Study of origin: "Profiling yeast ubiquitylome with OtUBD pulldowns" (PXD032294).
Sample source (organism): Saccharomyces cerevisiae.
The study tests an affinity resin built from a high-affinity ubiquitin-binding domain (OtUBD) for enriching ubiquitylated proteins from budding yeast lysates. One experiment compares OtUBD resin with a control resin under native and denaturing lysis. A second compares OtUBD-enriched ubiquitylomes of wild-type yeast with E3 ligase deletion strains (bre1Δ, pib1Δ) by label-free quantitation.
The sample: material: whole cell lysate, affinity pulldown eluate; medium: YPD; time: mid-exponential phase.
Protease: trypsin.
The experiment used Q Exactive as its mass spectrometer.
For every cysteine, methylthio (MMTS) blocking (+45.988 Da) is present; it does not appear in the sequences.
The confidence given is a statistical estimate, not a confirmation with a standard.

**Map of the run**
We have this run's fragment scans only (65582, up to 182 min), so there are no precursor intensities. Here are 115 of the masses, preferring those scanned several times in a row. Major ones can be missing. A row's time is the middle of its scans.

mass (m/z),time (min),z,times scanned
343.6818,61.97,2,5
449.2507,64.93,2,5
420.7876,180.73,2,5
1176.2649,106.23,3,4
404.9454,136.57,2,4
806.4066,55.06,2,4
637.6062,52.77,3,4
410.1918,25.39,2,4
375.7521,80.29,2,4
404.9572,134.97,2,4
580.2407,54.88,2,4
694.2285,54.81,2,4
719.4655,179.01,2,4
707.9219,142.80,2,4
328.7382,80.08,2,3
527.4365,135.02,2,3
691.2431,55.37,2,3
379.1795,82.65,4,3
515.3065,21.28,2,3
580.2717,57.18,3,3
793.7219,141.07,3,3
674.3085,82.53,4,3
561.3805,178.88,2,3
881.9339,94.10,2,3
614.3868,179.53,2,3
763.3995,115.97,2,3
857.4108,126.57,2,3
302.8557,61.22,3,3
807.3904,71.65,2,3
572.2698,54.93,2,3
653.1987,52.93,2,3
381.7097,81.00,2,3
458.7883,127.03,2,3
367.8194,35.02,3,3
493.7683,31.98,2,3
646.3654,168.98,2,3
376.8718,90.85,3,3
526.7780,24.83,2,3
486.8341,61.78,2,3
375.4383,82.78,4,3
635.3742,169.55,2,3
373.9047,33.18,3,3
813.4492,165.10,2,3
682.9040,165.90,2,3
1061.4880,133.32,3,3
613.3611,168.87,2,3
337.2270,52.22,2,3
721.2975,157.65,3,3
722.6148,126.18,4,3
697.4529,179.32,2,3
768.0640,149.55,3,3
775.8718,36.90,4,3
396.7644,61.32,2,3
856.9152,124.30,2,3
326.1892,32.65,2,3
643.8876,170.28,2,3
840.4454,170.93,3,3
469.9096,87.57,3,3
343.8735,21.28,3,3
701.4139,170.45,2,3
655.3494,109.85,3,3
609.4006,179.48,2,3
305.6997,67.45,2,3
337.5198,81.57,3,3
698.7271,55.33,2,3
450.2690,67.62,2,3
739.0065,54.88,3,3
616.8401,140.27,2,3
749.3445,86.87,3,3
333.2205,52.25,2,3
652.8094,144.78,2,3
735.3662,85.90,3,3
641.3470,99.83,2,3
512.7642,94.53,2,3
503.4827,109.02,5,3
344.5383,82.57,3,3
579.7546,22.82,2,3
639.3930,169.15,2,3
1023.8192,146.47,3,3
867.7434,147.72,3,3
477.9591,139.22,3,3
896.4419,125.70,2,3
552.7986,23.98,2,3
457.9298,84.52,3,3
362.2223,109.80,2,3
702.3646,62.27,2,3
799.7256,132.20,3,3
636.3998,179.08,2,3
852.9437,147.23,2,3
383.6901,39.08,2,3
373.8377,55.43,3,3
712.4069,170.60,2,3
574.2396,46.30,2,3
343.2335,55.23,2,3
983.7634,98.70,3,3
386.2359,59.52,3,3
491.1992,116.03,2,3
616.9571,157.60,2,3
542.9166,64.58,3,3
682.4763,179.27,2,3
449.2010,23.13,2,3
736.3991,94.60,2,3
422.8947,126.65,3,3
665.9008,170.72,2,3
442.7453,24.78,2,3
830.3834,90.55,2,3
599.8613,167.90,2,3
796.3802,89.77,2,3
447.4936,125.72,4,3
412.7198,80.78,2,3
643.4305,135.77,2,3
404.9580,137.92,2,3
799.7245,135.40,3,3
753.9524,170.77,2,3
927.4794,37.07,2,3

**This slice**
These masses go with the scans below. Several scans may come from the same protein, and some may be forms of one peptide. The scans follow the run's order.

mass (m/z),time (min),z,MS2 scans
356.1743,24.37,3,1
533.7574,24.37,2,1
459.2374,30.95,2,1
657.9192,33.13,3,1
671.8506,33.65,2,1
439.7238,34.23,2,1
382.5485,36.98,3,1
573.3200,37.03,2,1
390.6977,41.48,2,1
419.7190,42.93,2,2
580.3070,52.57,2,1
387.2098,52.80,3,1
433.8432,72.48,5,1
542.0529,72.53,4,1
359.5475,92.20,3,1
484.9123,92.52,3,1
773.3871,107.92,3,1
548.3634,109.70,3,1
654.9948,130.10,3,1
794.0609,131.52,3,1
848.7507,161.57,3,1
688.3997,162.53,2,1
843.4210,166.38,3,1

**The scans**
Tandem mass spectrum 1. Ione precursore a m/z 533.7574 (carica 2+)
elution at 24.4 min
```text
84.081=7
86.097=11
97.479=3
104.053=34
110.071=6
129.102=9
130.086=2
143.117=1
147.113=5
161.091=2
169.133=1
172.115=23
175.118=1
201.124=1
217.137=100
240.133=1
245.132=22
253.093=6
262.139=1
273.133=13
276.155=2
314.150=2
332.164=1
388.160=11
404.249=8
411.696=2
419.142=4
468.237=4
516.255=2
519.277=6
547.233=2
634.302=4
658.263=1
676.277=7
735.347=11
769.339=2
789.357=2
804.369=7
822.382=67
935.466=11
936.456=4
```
Assignments:
ion	m/z
K-17 immonium	84.08
L/I immonium	86.10
M immonium	104.05
y1-18	129.10
y1-17	130.09
y1	147.11
internal LS	201.12
a2	217.14
b2	245.13
y2	276.16
b3-18	314.15
b3	332.16
y3	404.25
y7(2+)	411.70
internal STDD	419.14
y8(2+)	468.24
y4	519.28
y5	634.30
y6	735.35
y7-18	804.37
y7	822.38
y8	935.47
Best candidate: MLSTDDKEK, probability 99%

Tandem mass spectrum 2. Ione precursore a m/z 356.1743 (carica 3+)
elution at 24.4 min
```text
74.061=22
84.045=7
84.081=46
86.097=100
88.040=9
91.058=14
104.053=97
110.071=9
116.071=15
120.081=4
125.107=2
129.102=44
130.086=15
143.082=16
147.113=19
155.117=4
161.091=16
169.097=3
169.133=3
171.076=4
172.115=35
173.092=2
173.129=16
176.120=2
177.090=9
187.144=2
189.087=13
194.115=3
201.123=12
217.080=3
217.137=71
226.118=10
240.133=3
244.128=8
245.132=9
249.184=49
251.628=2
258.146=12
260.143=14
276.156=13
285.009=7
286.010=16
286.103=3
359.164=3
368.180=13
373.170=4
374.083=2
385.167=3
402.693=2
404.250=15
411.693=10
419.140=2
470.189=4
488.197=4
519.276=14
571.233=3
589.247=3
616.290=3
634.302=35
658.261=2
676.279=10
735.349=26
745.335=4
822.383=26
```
The same neutral mass as scan 1, in a different charge state and at about the same time. The peaks in common include that scan's y1, y2, y3, y4, y5, y6, y7 and y7(2+).
Assignments:
ion	m/z
y1(2+)	74.06
E-18 immonium	84.05
K-17 immonium	84.08
L/I immonium	86.10
D immonium	88.04
M immonium	104.05
y1-18	129.10
y1-17	130.09
y1	147.11
internal ST-28	161.09
internal ST-18	171.08
internal LS-28	173.13
internal ST	189.09
y3-17(2+)	194.12
internal LS	201.12
internal TD	217.08
a2	217.14
internal DK	244.13
b2	245.13
y4-17(2+)	251.63
y2-18	258.15
y4(2+)	260.14
y2	276.16
y6(2+)	368.18
internal DKE	373.17
y7-18(2+)	402.69
y3	404.25
y7(2+)	411.69
internal STDD	419.14
internal DDKE	488.20
y4	519.28
y5-18	616.29
y5	634.30
y6	735.35
y7	822.38
Best candidate: MLSTDDKEK, probability 99%

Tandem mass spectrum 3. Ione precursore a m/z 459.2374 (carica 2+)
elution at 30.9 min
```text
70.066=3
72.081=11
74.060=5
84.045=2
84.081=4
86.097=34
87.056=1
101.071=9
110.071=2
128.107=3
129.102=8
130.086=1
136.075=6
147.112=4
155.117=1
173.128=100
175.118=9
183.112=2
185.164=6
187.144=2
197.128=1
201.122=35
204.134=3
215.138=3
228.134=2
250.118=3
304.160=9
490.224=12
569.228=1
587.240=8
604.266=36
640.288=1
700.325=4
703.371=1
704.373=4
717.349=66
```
Assignments:
ion	m/z
V immonium	72.08
a1	74.06
E-18 immonium	84.05
L/I immonium	86.10
N immonium	87.06
a2	173.13
y1	175.12
b2-18	183.11
b2	201.12
internal IN	228.13
y2	304.16
y4	490.22
y5-17	587.24
y5	604.27
y6-17	700.33
y6	717.35
Best candidate: TVINGEER, probability 99%

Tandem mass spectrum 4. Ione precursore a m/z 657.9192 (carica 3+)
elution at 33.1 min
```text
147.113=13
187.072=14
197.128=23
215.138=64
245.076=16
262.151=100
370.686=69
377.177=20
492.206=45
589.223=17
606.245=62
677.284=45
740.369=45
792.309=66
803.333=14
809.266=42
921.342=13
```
Assignments:
ion	m/z
internal DA	187.07
a2	215.14
internal DE	245.08
y2	262.15
y3	377.18
y4	492.21
y5-17	589.22
y5	606.25
y6	677.28
y7	792.31
b7-18	803.33
y8	921.34
Best candidate: ELPHDDNDDEDANDDSR, probability 90%

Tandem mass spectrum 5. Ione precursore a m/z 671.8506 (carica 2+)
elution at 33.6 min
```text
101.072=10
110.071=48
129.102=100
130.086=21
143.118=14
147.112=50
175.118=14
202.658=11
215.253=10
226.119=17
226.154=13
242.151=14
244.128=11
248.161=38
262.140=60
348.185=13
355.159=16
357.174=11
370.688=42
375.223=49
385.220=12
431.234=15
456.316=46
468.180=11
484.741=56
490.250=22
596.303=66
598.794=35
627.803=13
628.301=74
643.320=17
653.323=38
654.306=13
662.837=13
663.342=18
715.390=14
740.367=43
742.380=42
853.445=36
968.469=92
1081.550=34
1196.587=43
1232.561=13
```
Assignments:
ion	m/z
y1-18	129.10
y1-17	130.09
y1	147.11
internal PK	226.15
y2-18	244.13
y2	262.14
y3	375.22
b3	385.22
b8(2+)	484.74
y4	490.25
b10(2+)	598.79
b5	628.30
precursor-18(2+)	662.84
precursor-17(2+)	663.34
y6	715.39
b7	853.45
b8	968.47
b9	1081.55
b10	1196.59
Best candidate: LRDENPKDLDK, probability 99%

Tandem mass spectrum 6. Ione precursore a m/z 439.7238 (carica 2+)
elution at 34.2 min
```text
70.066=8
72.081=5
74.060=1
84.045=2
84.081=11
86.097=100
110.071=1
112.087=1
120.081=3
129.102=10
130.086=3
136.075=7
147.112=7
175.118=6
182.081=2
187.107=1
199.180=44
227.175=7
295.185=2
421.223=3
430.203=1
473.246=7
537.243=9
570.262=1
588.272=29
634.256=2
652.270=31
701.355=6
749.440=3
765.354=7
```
Assignments:
ion	m/z
T immonium	74.06
L/I immonium	86.10
R-17 immonium	112.09
y1	175.12
a2	199.18
b2	227.18
y4-64	473.25
y4	537.24
y5-64	588.27
y5-18	634.26
y5	652.27
y6-64	701.36
y6	765.35
Best candidate: LLDTM[+15.9949]NR, probability 99%

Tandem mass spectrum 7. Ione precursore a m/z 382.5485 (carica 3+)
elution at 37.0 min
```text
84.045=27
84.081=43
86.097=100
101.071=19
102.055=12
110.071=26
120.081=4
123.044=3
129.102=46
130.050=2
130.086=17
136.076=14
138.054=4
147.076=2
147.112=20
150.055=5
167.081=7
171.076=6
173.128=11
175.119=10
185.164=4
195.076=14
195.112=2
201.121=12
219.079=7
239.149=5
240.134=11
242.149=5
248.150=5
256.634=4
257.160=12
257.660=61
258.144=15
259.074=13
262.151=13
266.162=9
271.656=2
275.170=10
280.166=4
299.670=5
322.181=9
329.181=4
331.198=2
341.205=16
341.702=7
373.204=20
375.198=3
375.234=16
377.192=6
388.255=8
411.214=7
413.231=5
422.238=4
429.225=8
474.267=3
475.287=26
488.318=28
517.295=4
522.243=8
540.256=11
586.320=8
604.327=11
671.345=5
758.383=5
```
Assignments:
ion	m/z
E-18 immonium	84.05
K-17 immonium	84.08
L/I immonium	86.10
Q immonium	101.07
E immonium	102.06
H immonium	110.07
y1-18	129.10
y1-17	130.09
Y immonium	136.08
y1	147.11
b2-18	248.15
y2-18	257.16
y2-17	258.14
b2	266.16
b4(2+)	271.66
y2	275.17
internal SLQ	329.18
y3	388.26
b3-18	411.21
b3	429.23
y4	475.29
y5-18	586.32
y5	604.33
b5	671.35
b6	758.38
Best candidate: HKYIESLQK, probability 99%

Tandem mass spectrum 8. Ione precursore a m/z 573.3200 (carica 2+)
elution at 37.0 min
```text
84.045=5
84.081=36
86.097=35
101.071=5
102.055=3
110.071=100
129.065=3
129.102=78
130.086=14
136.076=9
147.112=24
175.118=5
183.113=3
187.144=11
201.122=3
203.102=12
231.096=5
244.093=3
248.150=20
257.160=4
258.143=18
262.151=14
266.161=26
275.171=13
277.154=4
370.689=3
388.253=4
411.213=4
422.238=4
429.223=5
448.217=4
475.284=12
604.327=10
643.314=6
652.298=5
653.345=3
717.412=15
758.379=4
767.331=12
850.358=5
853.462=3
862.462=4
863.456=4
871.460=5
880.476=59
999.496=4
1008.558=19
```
The same neutral mass as scan 7, at another charge and at about the same time. The peaks in common include that scan's b2, b3, b6, y1, y2, y3, y4 and y5.
Assignments:
ion	m/z
E-18 immonium	84.05
K-17 immonium	84.08
L/I immonium	86.10
Q immonium	101.07
E immonium	102.06
H immonium	110.07
y1-18	129.10
y1-17	130.09
Y immonium	136.08
y1	147.11
internal SL-18	183.11
internal SL	201.12
b2-18	248.15
y2-18	257.16
y2-17	258.14
b2	266.16
y2	275.17
internal YI	277.15
b6-18(2+)	370.69
y3	388.25
b3-18	411.21
b3	429.22
y4	475.28
y5	604.33
b5-18	653.35
y6	717.41
b6	758.38
b7-18	853.46
y7-18	862.46
y7-17	863.46
b7	871.46
y7	880.48
y8	1008.56
Best candidate: HKYIESLQK, probability 99%

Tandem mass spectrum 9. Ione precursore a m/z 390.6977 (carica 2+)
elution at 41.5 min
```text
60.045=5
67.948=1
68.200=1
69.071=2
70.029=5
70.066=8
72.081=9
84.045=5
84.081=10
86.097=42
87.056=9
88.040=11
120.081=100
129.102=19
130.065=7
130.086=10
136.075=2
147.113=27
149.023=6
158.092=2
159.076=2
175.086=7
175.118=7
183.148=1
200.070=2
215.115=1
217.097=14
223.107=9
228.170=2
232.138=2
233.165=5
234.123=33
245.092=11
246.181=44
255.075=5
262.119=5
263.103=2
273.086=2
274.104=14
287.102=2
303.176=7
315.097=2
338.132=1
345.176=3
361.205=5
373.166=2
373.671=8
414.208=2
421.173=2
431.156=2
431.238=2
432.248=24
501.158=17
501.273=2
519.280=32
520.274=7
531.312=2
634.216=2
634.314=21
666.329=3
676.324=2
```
Assignments:
ion	m/z
S immonium	60.05
V immonium	72.08
K-17 immonium	84.08
a1	87.06
D immonium	88.04
F immonium	120.08
y1-18	129.10
y1-17	130.09
y1	147.11
internal SA	159.08
y2-18	228.17
a2	234.12
b2-17	245.09
y2	246.18
b2	262.12
internal SAD	274.10
y3	361.21
internal FSAD	421.17
y4	432.25
y5-18	501.27
y5	519.28
Best candidate: NFSADVK, probability 99%

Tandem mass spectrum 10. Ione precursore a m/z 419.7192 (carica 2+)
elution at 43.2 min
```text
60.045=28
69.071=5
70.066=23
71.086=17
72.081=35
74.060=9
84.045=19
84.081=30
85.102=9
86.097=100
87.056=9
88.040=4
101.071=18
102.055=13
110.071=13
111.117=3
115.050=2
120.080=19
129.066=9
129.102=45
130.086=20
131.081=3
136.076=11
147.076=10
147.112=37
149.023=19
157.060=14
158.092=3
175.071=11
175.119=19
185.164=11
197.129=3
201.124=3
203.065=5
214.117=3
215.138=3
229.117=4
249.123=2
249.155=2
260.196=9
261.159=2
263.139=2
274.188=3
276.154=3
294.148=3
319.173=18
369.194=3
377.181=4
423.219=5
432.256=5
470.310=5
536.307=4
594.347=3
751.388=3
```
Assignments:
ion	m/z
a1	60.05
E-18 immonium	84.05
K-17 immonium	84.08
L/I immonium	86.10
Q immonium	101.07
E immonium	102.06
F immonium	120.08
y1-18	129.10
y1-17	130.09
a2	147.08
y1	147.11
b2-18	157.06
b2	175.07
y2	276.15
y3	423.22
y4	536.31
y6	751.39
Best candidate: SSQIFEK, probability 95%

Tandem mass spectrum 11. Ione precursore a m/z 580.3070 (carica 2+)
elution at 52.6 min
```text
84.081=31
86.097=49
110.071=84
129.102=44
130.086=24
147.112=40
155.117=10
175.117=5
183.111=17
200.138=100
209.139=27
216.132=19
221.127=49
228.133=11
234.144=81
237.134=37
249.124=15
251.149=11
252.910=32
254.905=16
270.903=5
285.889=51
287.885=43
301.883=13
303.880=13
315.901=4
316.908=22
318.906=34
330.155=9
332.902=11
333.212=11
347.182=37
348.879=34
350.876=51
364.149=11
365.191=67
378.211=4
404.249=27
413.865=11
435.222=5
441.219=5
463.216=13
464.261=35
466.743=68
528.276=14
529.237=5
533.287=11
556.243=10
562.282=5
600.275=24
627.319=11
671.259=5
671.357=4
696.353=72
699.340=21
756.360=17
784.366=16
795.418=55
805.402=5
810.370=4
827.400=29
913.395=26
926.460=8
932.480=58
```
Assignments:
ion	m/z
K-17 immonium	84.08
L/I immonium	86.10
H immonium	110.07
y1-18	129.10
y1-17	130.09
y1	147.11
a2	200.14
internal HV-28	209.14
y2-18	216.13
b2	228.13
y2	234.14
internal HV	237.13
internal IH	251.15
y3	333.21
b3-18	347.18
internal YEA	364.15
b3	365.19
y4	404.25
internal VYEA	463.22
b4	464.26
y8(2+)	466.74
internal HVYE	529.24
y5	533.29
b5	627.32
y6	696.35
b6	756.36
y7	795.42
b7-17	810.37
b7	827.40
b8	926.46
y8	932.48
Best candidate: NIHVYEAVSK, probability 99%

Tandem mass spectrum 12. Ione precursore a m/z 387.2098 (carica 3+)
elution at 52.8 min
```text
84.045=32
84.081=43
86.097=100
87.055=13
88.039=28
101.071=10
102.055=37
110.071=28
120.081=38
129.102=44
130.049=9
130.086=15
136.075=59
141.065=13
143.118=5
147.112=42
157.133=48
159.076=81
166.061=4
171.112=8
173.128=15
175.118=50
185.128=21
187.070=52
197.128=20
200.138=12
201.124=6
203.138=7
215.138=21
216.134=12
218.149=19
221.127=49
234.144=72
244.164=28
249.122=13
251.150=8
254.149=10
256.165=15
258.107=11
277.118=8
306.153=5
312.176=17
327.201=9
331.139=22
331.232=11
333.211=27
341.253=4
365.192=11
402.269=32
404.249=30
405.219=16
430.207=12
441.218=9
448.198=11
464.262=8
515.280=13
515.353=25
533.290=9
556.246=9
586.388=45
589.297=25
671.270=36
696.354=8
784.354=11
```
Same neutral mass as scan 11, in a different charge state and at about the same time. The peaks in common include scan 11's b3, b4, y1, y2, y3, y4, y5 and y6.
Assignments:
ion	m/z
E-18 immonium	84.05
K-17 immonium	84.08
L/I immonium	86.10
a1	87.06
E immonium	102.06
H immonium	110.07
y1-18	129.10
y1-17	130.09
Y immonium	136.08
y1	147.11
a2	200.14
y2-18	216.13
y2	234.14
y3	333.21
b3	365.19
y4	404.25
b4	464.26
y5-18	515.28
y5	533.29
y6	696.35
Best candidate: NIHVYEAVSK, probability 99%

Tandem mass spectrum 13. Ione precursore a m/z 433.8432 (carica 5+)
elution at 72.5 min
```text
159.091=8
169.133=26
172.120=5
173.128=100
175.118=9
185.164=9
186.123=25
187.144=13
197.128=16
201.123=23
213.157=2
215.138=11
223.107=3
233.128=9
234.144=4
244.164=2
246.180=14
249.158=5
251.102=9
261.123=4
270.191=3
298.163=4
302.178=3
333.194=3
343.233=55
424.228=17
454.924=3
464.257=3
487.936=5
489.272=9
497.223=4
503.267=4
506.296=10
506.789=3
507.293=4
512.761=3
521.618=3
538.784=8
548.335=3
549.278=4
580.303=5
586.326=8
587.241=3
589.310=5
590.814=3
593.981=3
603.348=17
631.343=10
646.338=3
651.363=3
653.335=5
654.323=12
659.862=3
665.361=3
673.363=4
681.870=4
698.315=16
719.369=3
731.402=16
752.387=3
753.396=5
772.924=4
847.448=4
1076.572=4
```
Assignments:
ion	m/z
internal PV-28	169.13
y3(2+)	172.12
a2	173.13
internal GK	186.12
internal PV	197.13
b2	201.12
internal PY-28	233.13
y2	246.18
internal PY	261.12
internal LR	270.19
y5(2+)	302.18
y3	343.23
b13(3+)	464.26
b14(3+)	487.94
y4-17	489.27
y4	506.30
b10(2+)	512.76
b15(3+)	521.62
y5-17	586.33
b11(2+)	590.81
y5	603.35
b14(2+)	731.40
b15-18(2+)	772.92
Best candidate: SLGKPGSM[+15.9949]HLRPIATPYPVK, probability 98%

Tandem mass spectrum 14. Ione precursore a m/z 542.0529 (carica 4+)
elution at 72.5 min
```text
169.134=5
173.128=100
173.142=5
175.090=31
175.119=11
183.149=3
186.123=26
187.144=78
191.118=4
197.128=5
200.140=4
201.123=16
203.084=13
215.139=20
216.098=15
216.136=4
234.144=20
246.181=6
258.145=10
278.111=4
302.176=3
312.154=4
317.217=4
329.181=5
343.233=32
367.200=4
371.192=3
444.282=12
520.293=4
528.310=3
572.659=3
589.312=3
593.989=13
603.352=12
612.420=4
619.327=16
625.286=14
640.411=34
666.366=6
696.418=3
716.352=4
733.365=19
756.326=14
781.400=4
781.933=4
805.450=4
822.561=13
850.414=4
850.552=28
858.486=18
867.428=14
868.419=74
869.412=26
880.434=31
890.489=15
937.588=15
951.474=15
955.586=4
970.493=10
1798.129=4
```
Same neutral mass as scan 13, in a different charge state and at about the same time. Recurring here: that scan's b2, y2, y3, y5 and y5(2+).
Assignments:
ion	m/z
a2	173.13
b2	201.12
y2	246.18
b3	258.15
y5(2+)	302.18
y3	343.23
y19(4+)	520.29
y16(3+)	593.99
y5	603.35
y12(2+)	696.42
b15(2+)	781.93
y16-64(2+)	858.49
y16(2+)	890.49
Best candidate: SLGKPGSM[+15.9949]HLRPIATPYPVK, probability 85%

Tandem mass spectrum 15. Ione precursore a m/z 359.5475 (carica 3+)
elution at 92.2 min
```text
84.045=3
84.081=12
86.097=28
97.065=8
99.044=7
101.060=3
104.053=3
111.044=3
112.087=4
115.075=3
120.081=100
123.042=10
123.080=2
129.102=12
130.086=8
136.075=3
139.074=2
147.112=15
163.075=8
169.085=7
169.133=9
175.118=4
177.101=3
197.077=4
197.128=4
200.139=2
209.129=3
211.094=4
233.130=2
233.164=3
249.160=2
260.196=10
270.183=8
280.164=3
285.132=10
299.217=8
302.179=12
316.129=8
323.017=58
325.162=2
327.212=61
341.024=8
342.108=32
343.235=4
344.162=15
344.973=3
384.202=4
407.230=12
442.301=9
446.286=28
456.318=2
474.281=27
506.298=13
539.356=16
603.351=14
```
Assignments:
ion	m/z
K-17 immonium	84.08
L/I immonium	86.10
M immonium	104.05
R-17 immonium	112.09
F immonium	120.08
y1-18	129.10
y1-17	130.09
y1	147.11
internal PV-28	169.13
internal PV	197.13
y2	260.20
a3	299.22
y5(2+)	302.18
b3	327.21
y3-64	343.24
internal PVM[+15.9949]	344.16
y3	407.23
y4-64	442.30
a4	446.29
b4	474.28
y4	506.30
y5-64	539.36
y5	603.35
Best candidate: RIGFPVM[+15.9949]IK, probability 99%

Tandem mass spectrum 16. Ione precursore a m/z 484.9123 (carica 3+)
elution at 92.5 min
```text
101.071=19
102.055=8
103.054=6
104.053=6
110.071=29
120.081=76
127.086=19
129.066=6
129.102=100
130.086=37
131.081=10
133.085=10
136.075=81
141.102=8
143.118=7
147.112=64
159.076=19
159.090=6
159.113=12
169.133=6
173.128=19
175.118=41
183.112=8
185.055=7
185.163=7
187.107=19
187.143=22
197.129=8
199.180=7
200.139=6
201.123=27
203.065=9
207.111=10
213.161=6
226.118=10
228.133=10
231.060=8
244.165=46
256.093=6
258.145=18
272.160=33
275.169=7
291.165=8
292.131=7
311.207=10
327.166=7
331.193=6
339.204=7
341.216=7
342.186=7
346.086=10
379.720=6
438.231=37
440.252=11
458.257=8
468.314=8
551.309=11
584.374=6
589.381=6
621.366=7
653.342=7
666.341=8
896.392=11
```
Assignments:
ion	m/z
Q immonium	101.07
y1-18	129.10
y1-17	130.09
a2	131.08
Y immonium	136.08
y1	147.11
b2	159.08
a3	244.17
y2-17	258.15
b3	272.16
y2	275.17
internal DDD	346.09
y3	438.23
b5-18	440.25
b5	458.26
y4	551.31
y5	666.34
y7	896.39
Best candidate: TGLVSVDDDIYQK, probability 99%

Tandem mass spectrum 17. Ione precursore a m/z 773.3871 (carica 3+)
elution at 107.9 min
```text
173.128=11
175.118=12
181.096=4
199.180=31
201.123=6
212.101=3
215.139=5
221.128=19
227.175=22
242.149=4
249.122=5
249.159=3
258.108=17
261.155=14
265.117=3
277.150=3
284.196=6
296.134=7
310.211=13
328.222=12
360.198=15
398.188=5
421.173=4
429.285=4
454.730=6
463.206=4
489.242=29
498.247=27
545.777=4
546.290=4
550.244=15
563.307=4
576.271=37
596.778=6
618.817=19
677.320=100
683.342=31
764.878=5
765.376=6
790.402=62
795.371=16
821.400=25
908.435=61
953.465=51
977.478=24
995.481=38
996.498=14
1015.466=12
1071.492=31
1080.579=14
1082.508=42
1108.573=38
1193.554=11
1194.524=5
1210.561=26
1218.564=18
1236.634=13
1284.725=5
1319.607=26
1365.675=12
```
Assignments:
ion	m/z
internal IS-28	173.13
y1	175.12
internal IS	201.12
internal LT	215.14
internal IQ	242.15
internal QE	258.11
b3	296.13
y3	360.20
b7(2+)	398.19
internal QEY	421.17
b8(2+)	454.73
y4	489.24
b9(2+)	498.25
b10-18(2+)	545.78
y5	576.27
y10-18(2+)	596.78
b11(2+)	618.82
y6	677.32
b12(2+)	683.34
b13(2+)	764.88
b13(2+)+i	765.38
y7	790.40
b7	795.37
b14(2+)	821.40
y8	953.47
b9-18	977.48
b9	995.48
a10	1080.58
y9	1082.51
b10	1108.57
y10-17	1193.55
y10	1210.56
b11	1236.63
b12	1365.68
Best candidate: TGHIRDDISIQEYLTSEANR, probability 99%

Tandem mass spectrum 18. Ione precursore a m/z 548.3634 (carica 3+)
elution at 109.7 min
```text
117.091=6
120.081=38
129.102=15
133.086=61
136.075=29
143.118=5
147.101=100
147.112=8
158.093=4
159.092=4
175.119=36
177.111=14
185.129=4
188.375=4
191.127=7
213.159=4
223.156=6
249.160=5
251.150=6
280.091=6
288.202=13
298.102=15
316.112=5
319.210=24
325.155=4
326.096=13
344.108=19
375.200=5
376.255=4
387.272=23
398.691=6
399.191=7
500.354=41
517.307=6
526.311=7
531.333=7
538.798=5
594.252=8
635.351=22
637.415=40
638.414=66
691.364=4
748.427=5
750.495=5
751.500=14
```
Assignments: no ion series assigned
Best candidate: no confident match

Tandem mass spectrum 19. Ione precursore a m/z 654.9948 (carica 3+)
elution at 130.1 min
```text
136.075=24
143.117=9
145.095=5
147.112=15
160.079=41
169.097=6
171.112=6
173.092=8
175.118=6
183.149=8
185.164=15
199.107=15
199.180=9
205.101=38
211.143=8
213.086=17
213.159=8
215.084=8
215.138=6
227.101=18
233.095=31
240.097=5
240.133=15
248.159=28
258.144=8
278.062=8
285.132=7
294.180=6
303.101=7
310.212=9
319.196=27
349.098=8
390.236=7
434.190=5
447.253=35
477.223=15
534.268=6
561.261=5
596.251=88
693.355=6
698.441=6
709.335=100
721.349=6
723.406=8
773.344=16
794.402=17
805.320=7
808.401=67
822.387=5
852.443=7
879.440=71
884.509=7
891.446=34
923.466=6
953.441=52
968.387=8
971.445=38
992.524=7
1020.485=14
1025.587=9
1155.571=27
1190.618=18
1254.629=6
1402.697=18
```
Assignments:
ion	m/z
internal AV-28	143.12
internal TA-28	145.10
y1	147.11
internal AV	171.11
internal TA	173.09
internal VI-28	185.16
internal PT	199.11
a2	205.10
internal PD	213.09
internal VI	213.16
b2-18	215.08
internal TL	215.14
b2	233.10
internal EK-18	240.13
y2	248.16
internal EK	258.14
internal CGA	278.06
y3	319.20
internal CGAA	349.10
y4	390.24
y5	447.25
b9-18(2+)	477.22
b5	561.26
y6	596.25
y7	709.34
b7	773.34
y8	808.40
y9	879.44
b9-18	953.44
b9	971.45
y10	992.52
b11	1155.57
y12	1190.62
b12	1254.63
y14	1402.70
Best candidate: MTAEKPDPTLAVICGAATK, probability 99%

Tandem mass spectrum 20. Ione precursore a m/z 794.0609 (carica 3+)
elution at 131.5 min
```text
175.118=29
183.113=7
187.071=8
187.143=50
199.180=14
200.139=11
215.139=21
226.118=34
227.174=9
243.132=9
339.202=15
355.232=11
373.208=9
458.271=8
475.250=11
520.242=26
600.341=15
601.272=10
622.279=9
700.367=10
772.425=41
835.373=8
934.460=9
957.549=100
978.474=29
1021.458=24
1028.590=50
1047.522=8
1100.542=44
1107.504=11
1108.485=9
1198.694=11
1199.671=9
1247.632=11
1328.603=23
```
Assignments: no ion series assigned
Best candidate: not identified

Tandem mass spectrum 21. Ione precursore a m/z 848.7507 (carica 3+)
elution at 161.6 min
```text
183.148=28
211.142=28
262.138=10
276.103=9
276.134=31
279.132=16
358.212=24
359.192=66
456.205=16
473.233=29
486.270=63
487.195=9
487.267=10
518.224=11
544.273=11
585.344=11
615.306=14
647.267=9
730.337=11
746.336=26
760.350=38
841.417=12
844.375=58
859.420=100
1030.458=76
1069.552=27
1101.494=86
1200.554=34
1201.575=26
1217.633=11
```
Assignments:
ion	m/z
internal PL-28	183.15
internal PL	211.14
y2	262.14
internal FQ	276.13
internal PLF	358.21
y3	359.19
y4-17	456.21
y4	473.23
internal PLFQ	486.27
b5	518.22
y5	544.27
y6	615.31
b6	647.27
y7	730.34
b7	760.35
b8-18	841.42
y8	844.38
b8	859.42
y9	1030.46
b10	1069.55
y10	1101.49
y11	1200.55
Best candidate: IGM[+15.9949]AEEIVPLFQVAWNDAANPDK, probability 99%

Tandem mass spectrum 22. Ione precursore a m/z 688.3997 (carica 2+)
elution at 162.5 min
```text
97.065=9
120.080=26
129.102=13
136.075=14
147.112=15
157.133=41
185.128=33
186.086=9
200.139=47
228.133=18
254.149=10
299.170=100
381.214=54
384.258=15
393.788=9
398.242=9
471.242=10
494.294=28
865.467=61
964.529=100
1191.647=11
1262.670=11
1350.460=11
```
Assignments:
ion	m/z
F immonium	120.08
y1-18	129.10
y1	147.11
a2	157.13
b2	185.13
internal AN	186.09
internal NI-28	200.14
internal NI	228.13
b3	299.17
y3	381.21
internal IVEE	471.24
y4	494.29
y7	865.47
y8	964.53
y10	1191.65
Best candidate: IANIVEEIISFK, probability 90%

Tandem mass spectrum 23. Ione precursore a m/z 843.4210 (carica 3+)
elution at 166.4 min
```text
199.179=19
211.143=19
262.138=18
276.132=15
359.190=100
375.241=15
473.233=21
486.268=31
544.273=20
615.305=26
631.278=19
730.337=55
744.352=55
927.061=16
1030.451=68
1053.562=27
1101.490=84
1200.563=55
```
Against scan 21, the neutral mass is about 15.99 Da lighter. Recurring here: that scan's y3, y4, y5, y6, y7, y9, y10 and y11. Moved by the same mass: that scan's b6 to 631.28, b7 to 744.35, b10 to 1053.56.
Assignments:
ion	m/z
internal PL	211.14
y2	262.14
internal FQ	276.13
y3	359.19
y4	473.23
internal PLFQ	486.27
y5	544.27
y6	615.31
b6	631.28
y7	730.34
b7	744.35
y9	1030.45
b10	1053.56
y10	1101.49
y11	1200.56
Best candidate: IGMAEEIVPLFQVAWNDAANPDK, probability 99%

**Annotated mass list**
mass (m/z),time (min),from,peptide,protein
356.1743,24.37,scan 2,MLSTDDKEK,ACC1
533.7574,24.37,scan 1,MLSTDDKEK,ACC1
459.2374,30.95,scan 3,TVINGEER,ACC1
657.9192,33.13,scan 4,ELPHDDNDDEDANDDSR,VNX1
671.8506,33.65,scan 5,LRDENPKDLDK,ACC1
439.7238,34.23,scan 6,LLDTM[+15.9949]NR,ACC1
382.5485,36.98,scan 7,HKYIESLQK,ACC1
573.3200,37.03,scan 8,HKYIESLQK,ACC1
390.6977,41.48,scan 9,NFSADVK,ACC1
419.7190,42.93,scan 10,SSQIFEK,CDC25
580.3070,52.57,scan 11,NIHVYEAVSK,ACC1
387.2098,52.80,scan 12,NIHVYEAVSK,ACC1
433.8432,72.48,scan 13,SLGKPGSM[+15.9949]HLRPIATPYPVK,ACC1
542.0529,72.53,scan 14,SLGKPGSM[+15.9949]HLRPIATPYPVK,ACC1
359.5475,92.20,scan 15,RIGFPVM[+15.9949]IK,ACC1
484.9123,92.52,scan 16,TGLVSVDDDIYQK,ACC1
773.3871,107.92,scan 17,TGHIRDDISIQEYLTSEANR,ACC1
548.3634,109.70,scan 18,unknown,-
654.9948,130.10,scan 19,MTAEKPDPTLAVICGAATK,ACC1
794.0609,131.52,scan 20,unknown,-
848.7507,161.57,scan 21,IGM[+15.9949]AEEIVPLFQVAWNDAANPDK,ACC1
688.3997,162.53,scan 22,IANIVEEIISFK,CDC25
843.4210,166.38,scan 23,IGMAEEIVPLFQVAWNDAANPDK,ACC1

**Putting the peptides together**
- Scans 1, 2, 3, 5, 6, 7, 8, 9, 11, 12, 13, 14, 15, 16, 17, 19, 21 and 23: 13 peptides of Acetyl-CoA carboxylase (ACC1, Q00955). These scans cover residues 217-229, 244-252, 570-588, 598-606, 954-964, 1319-1328, 1344-1363, 1471-1490, 1525-1531, 1629-1651, 1680-1687, 2040-2046 and 2219-2227 of its 2233 residues.
- Scans 10 and 22: 2 peptides of Cell division control protein 25 (CDC25, P04821). These scans cover residues 825-831 and 1492-1503 of its 1589 residues.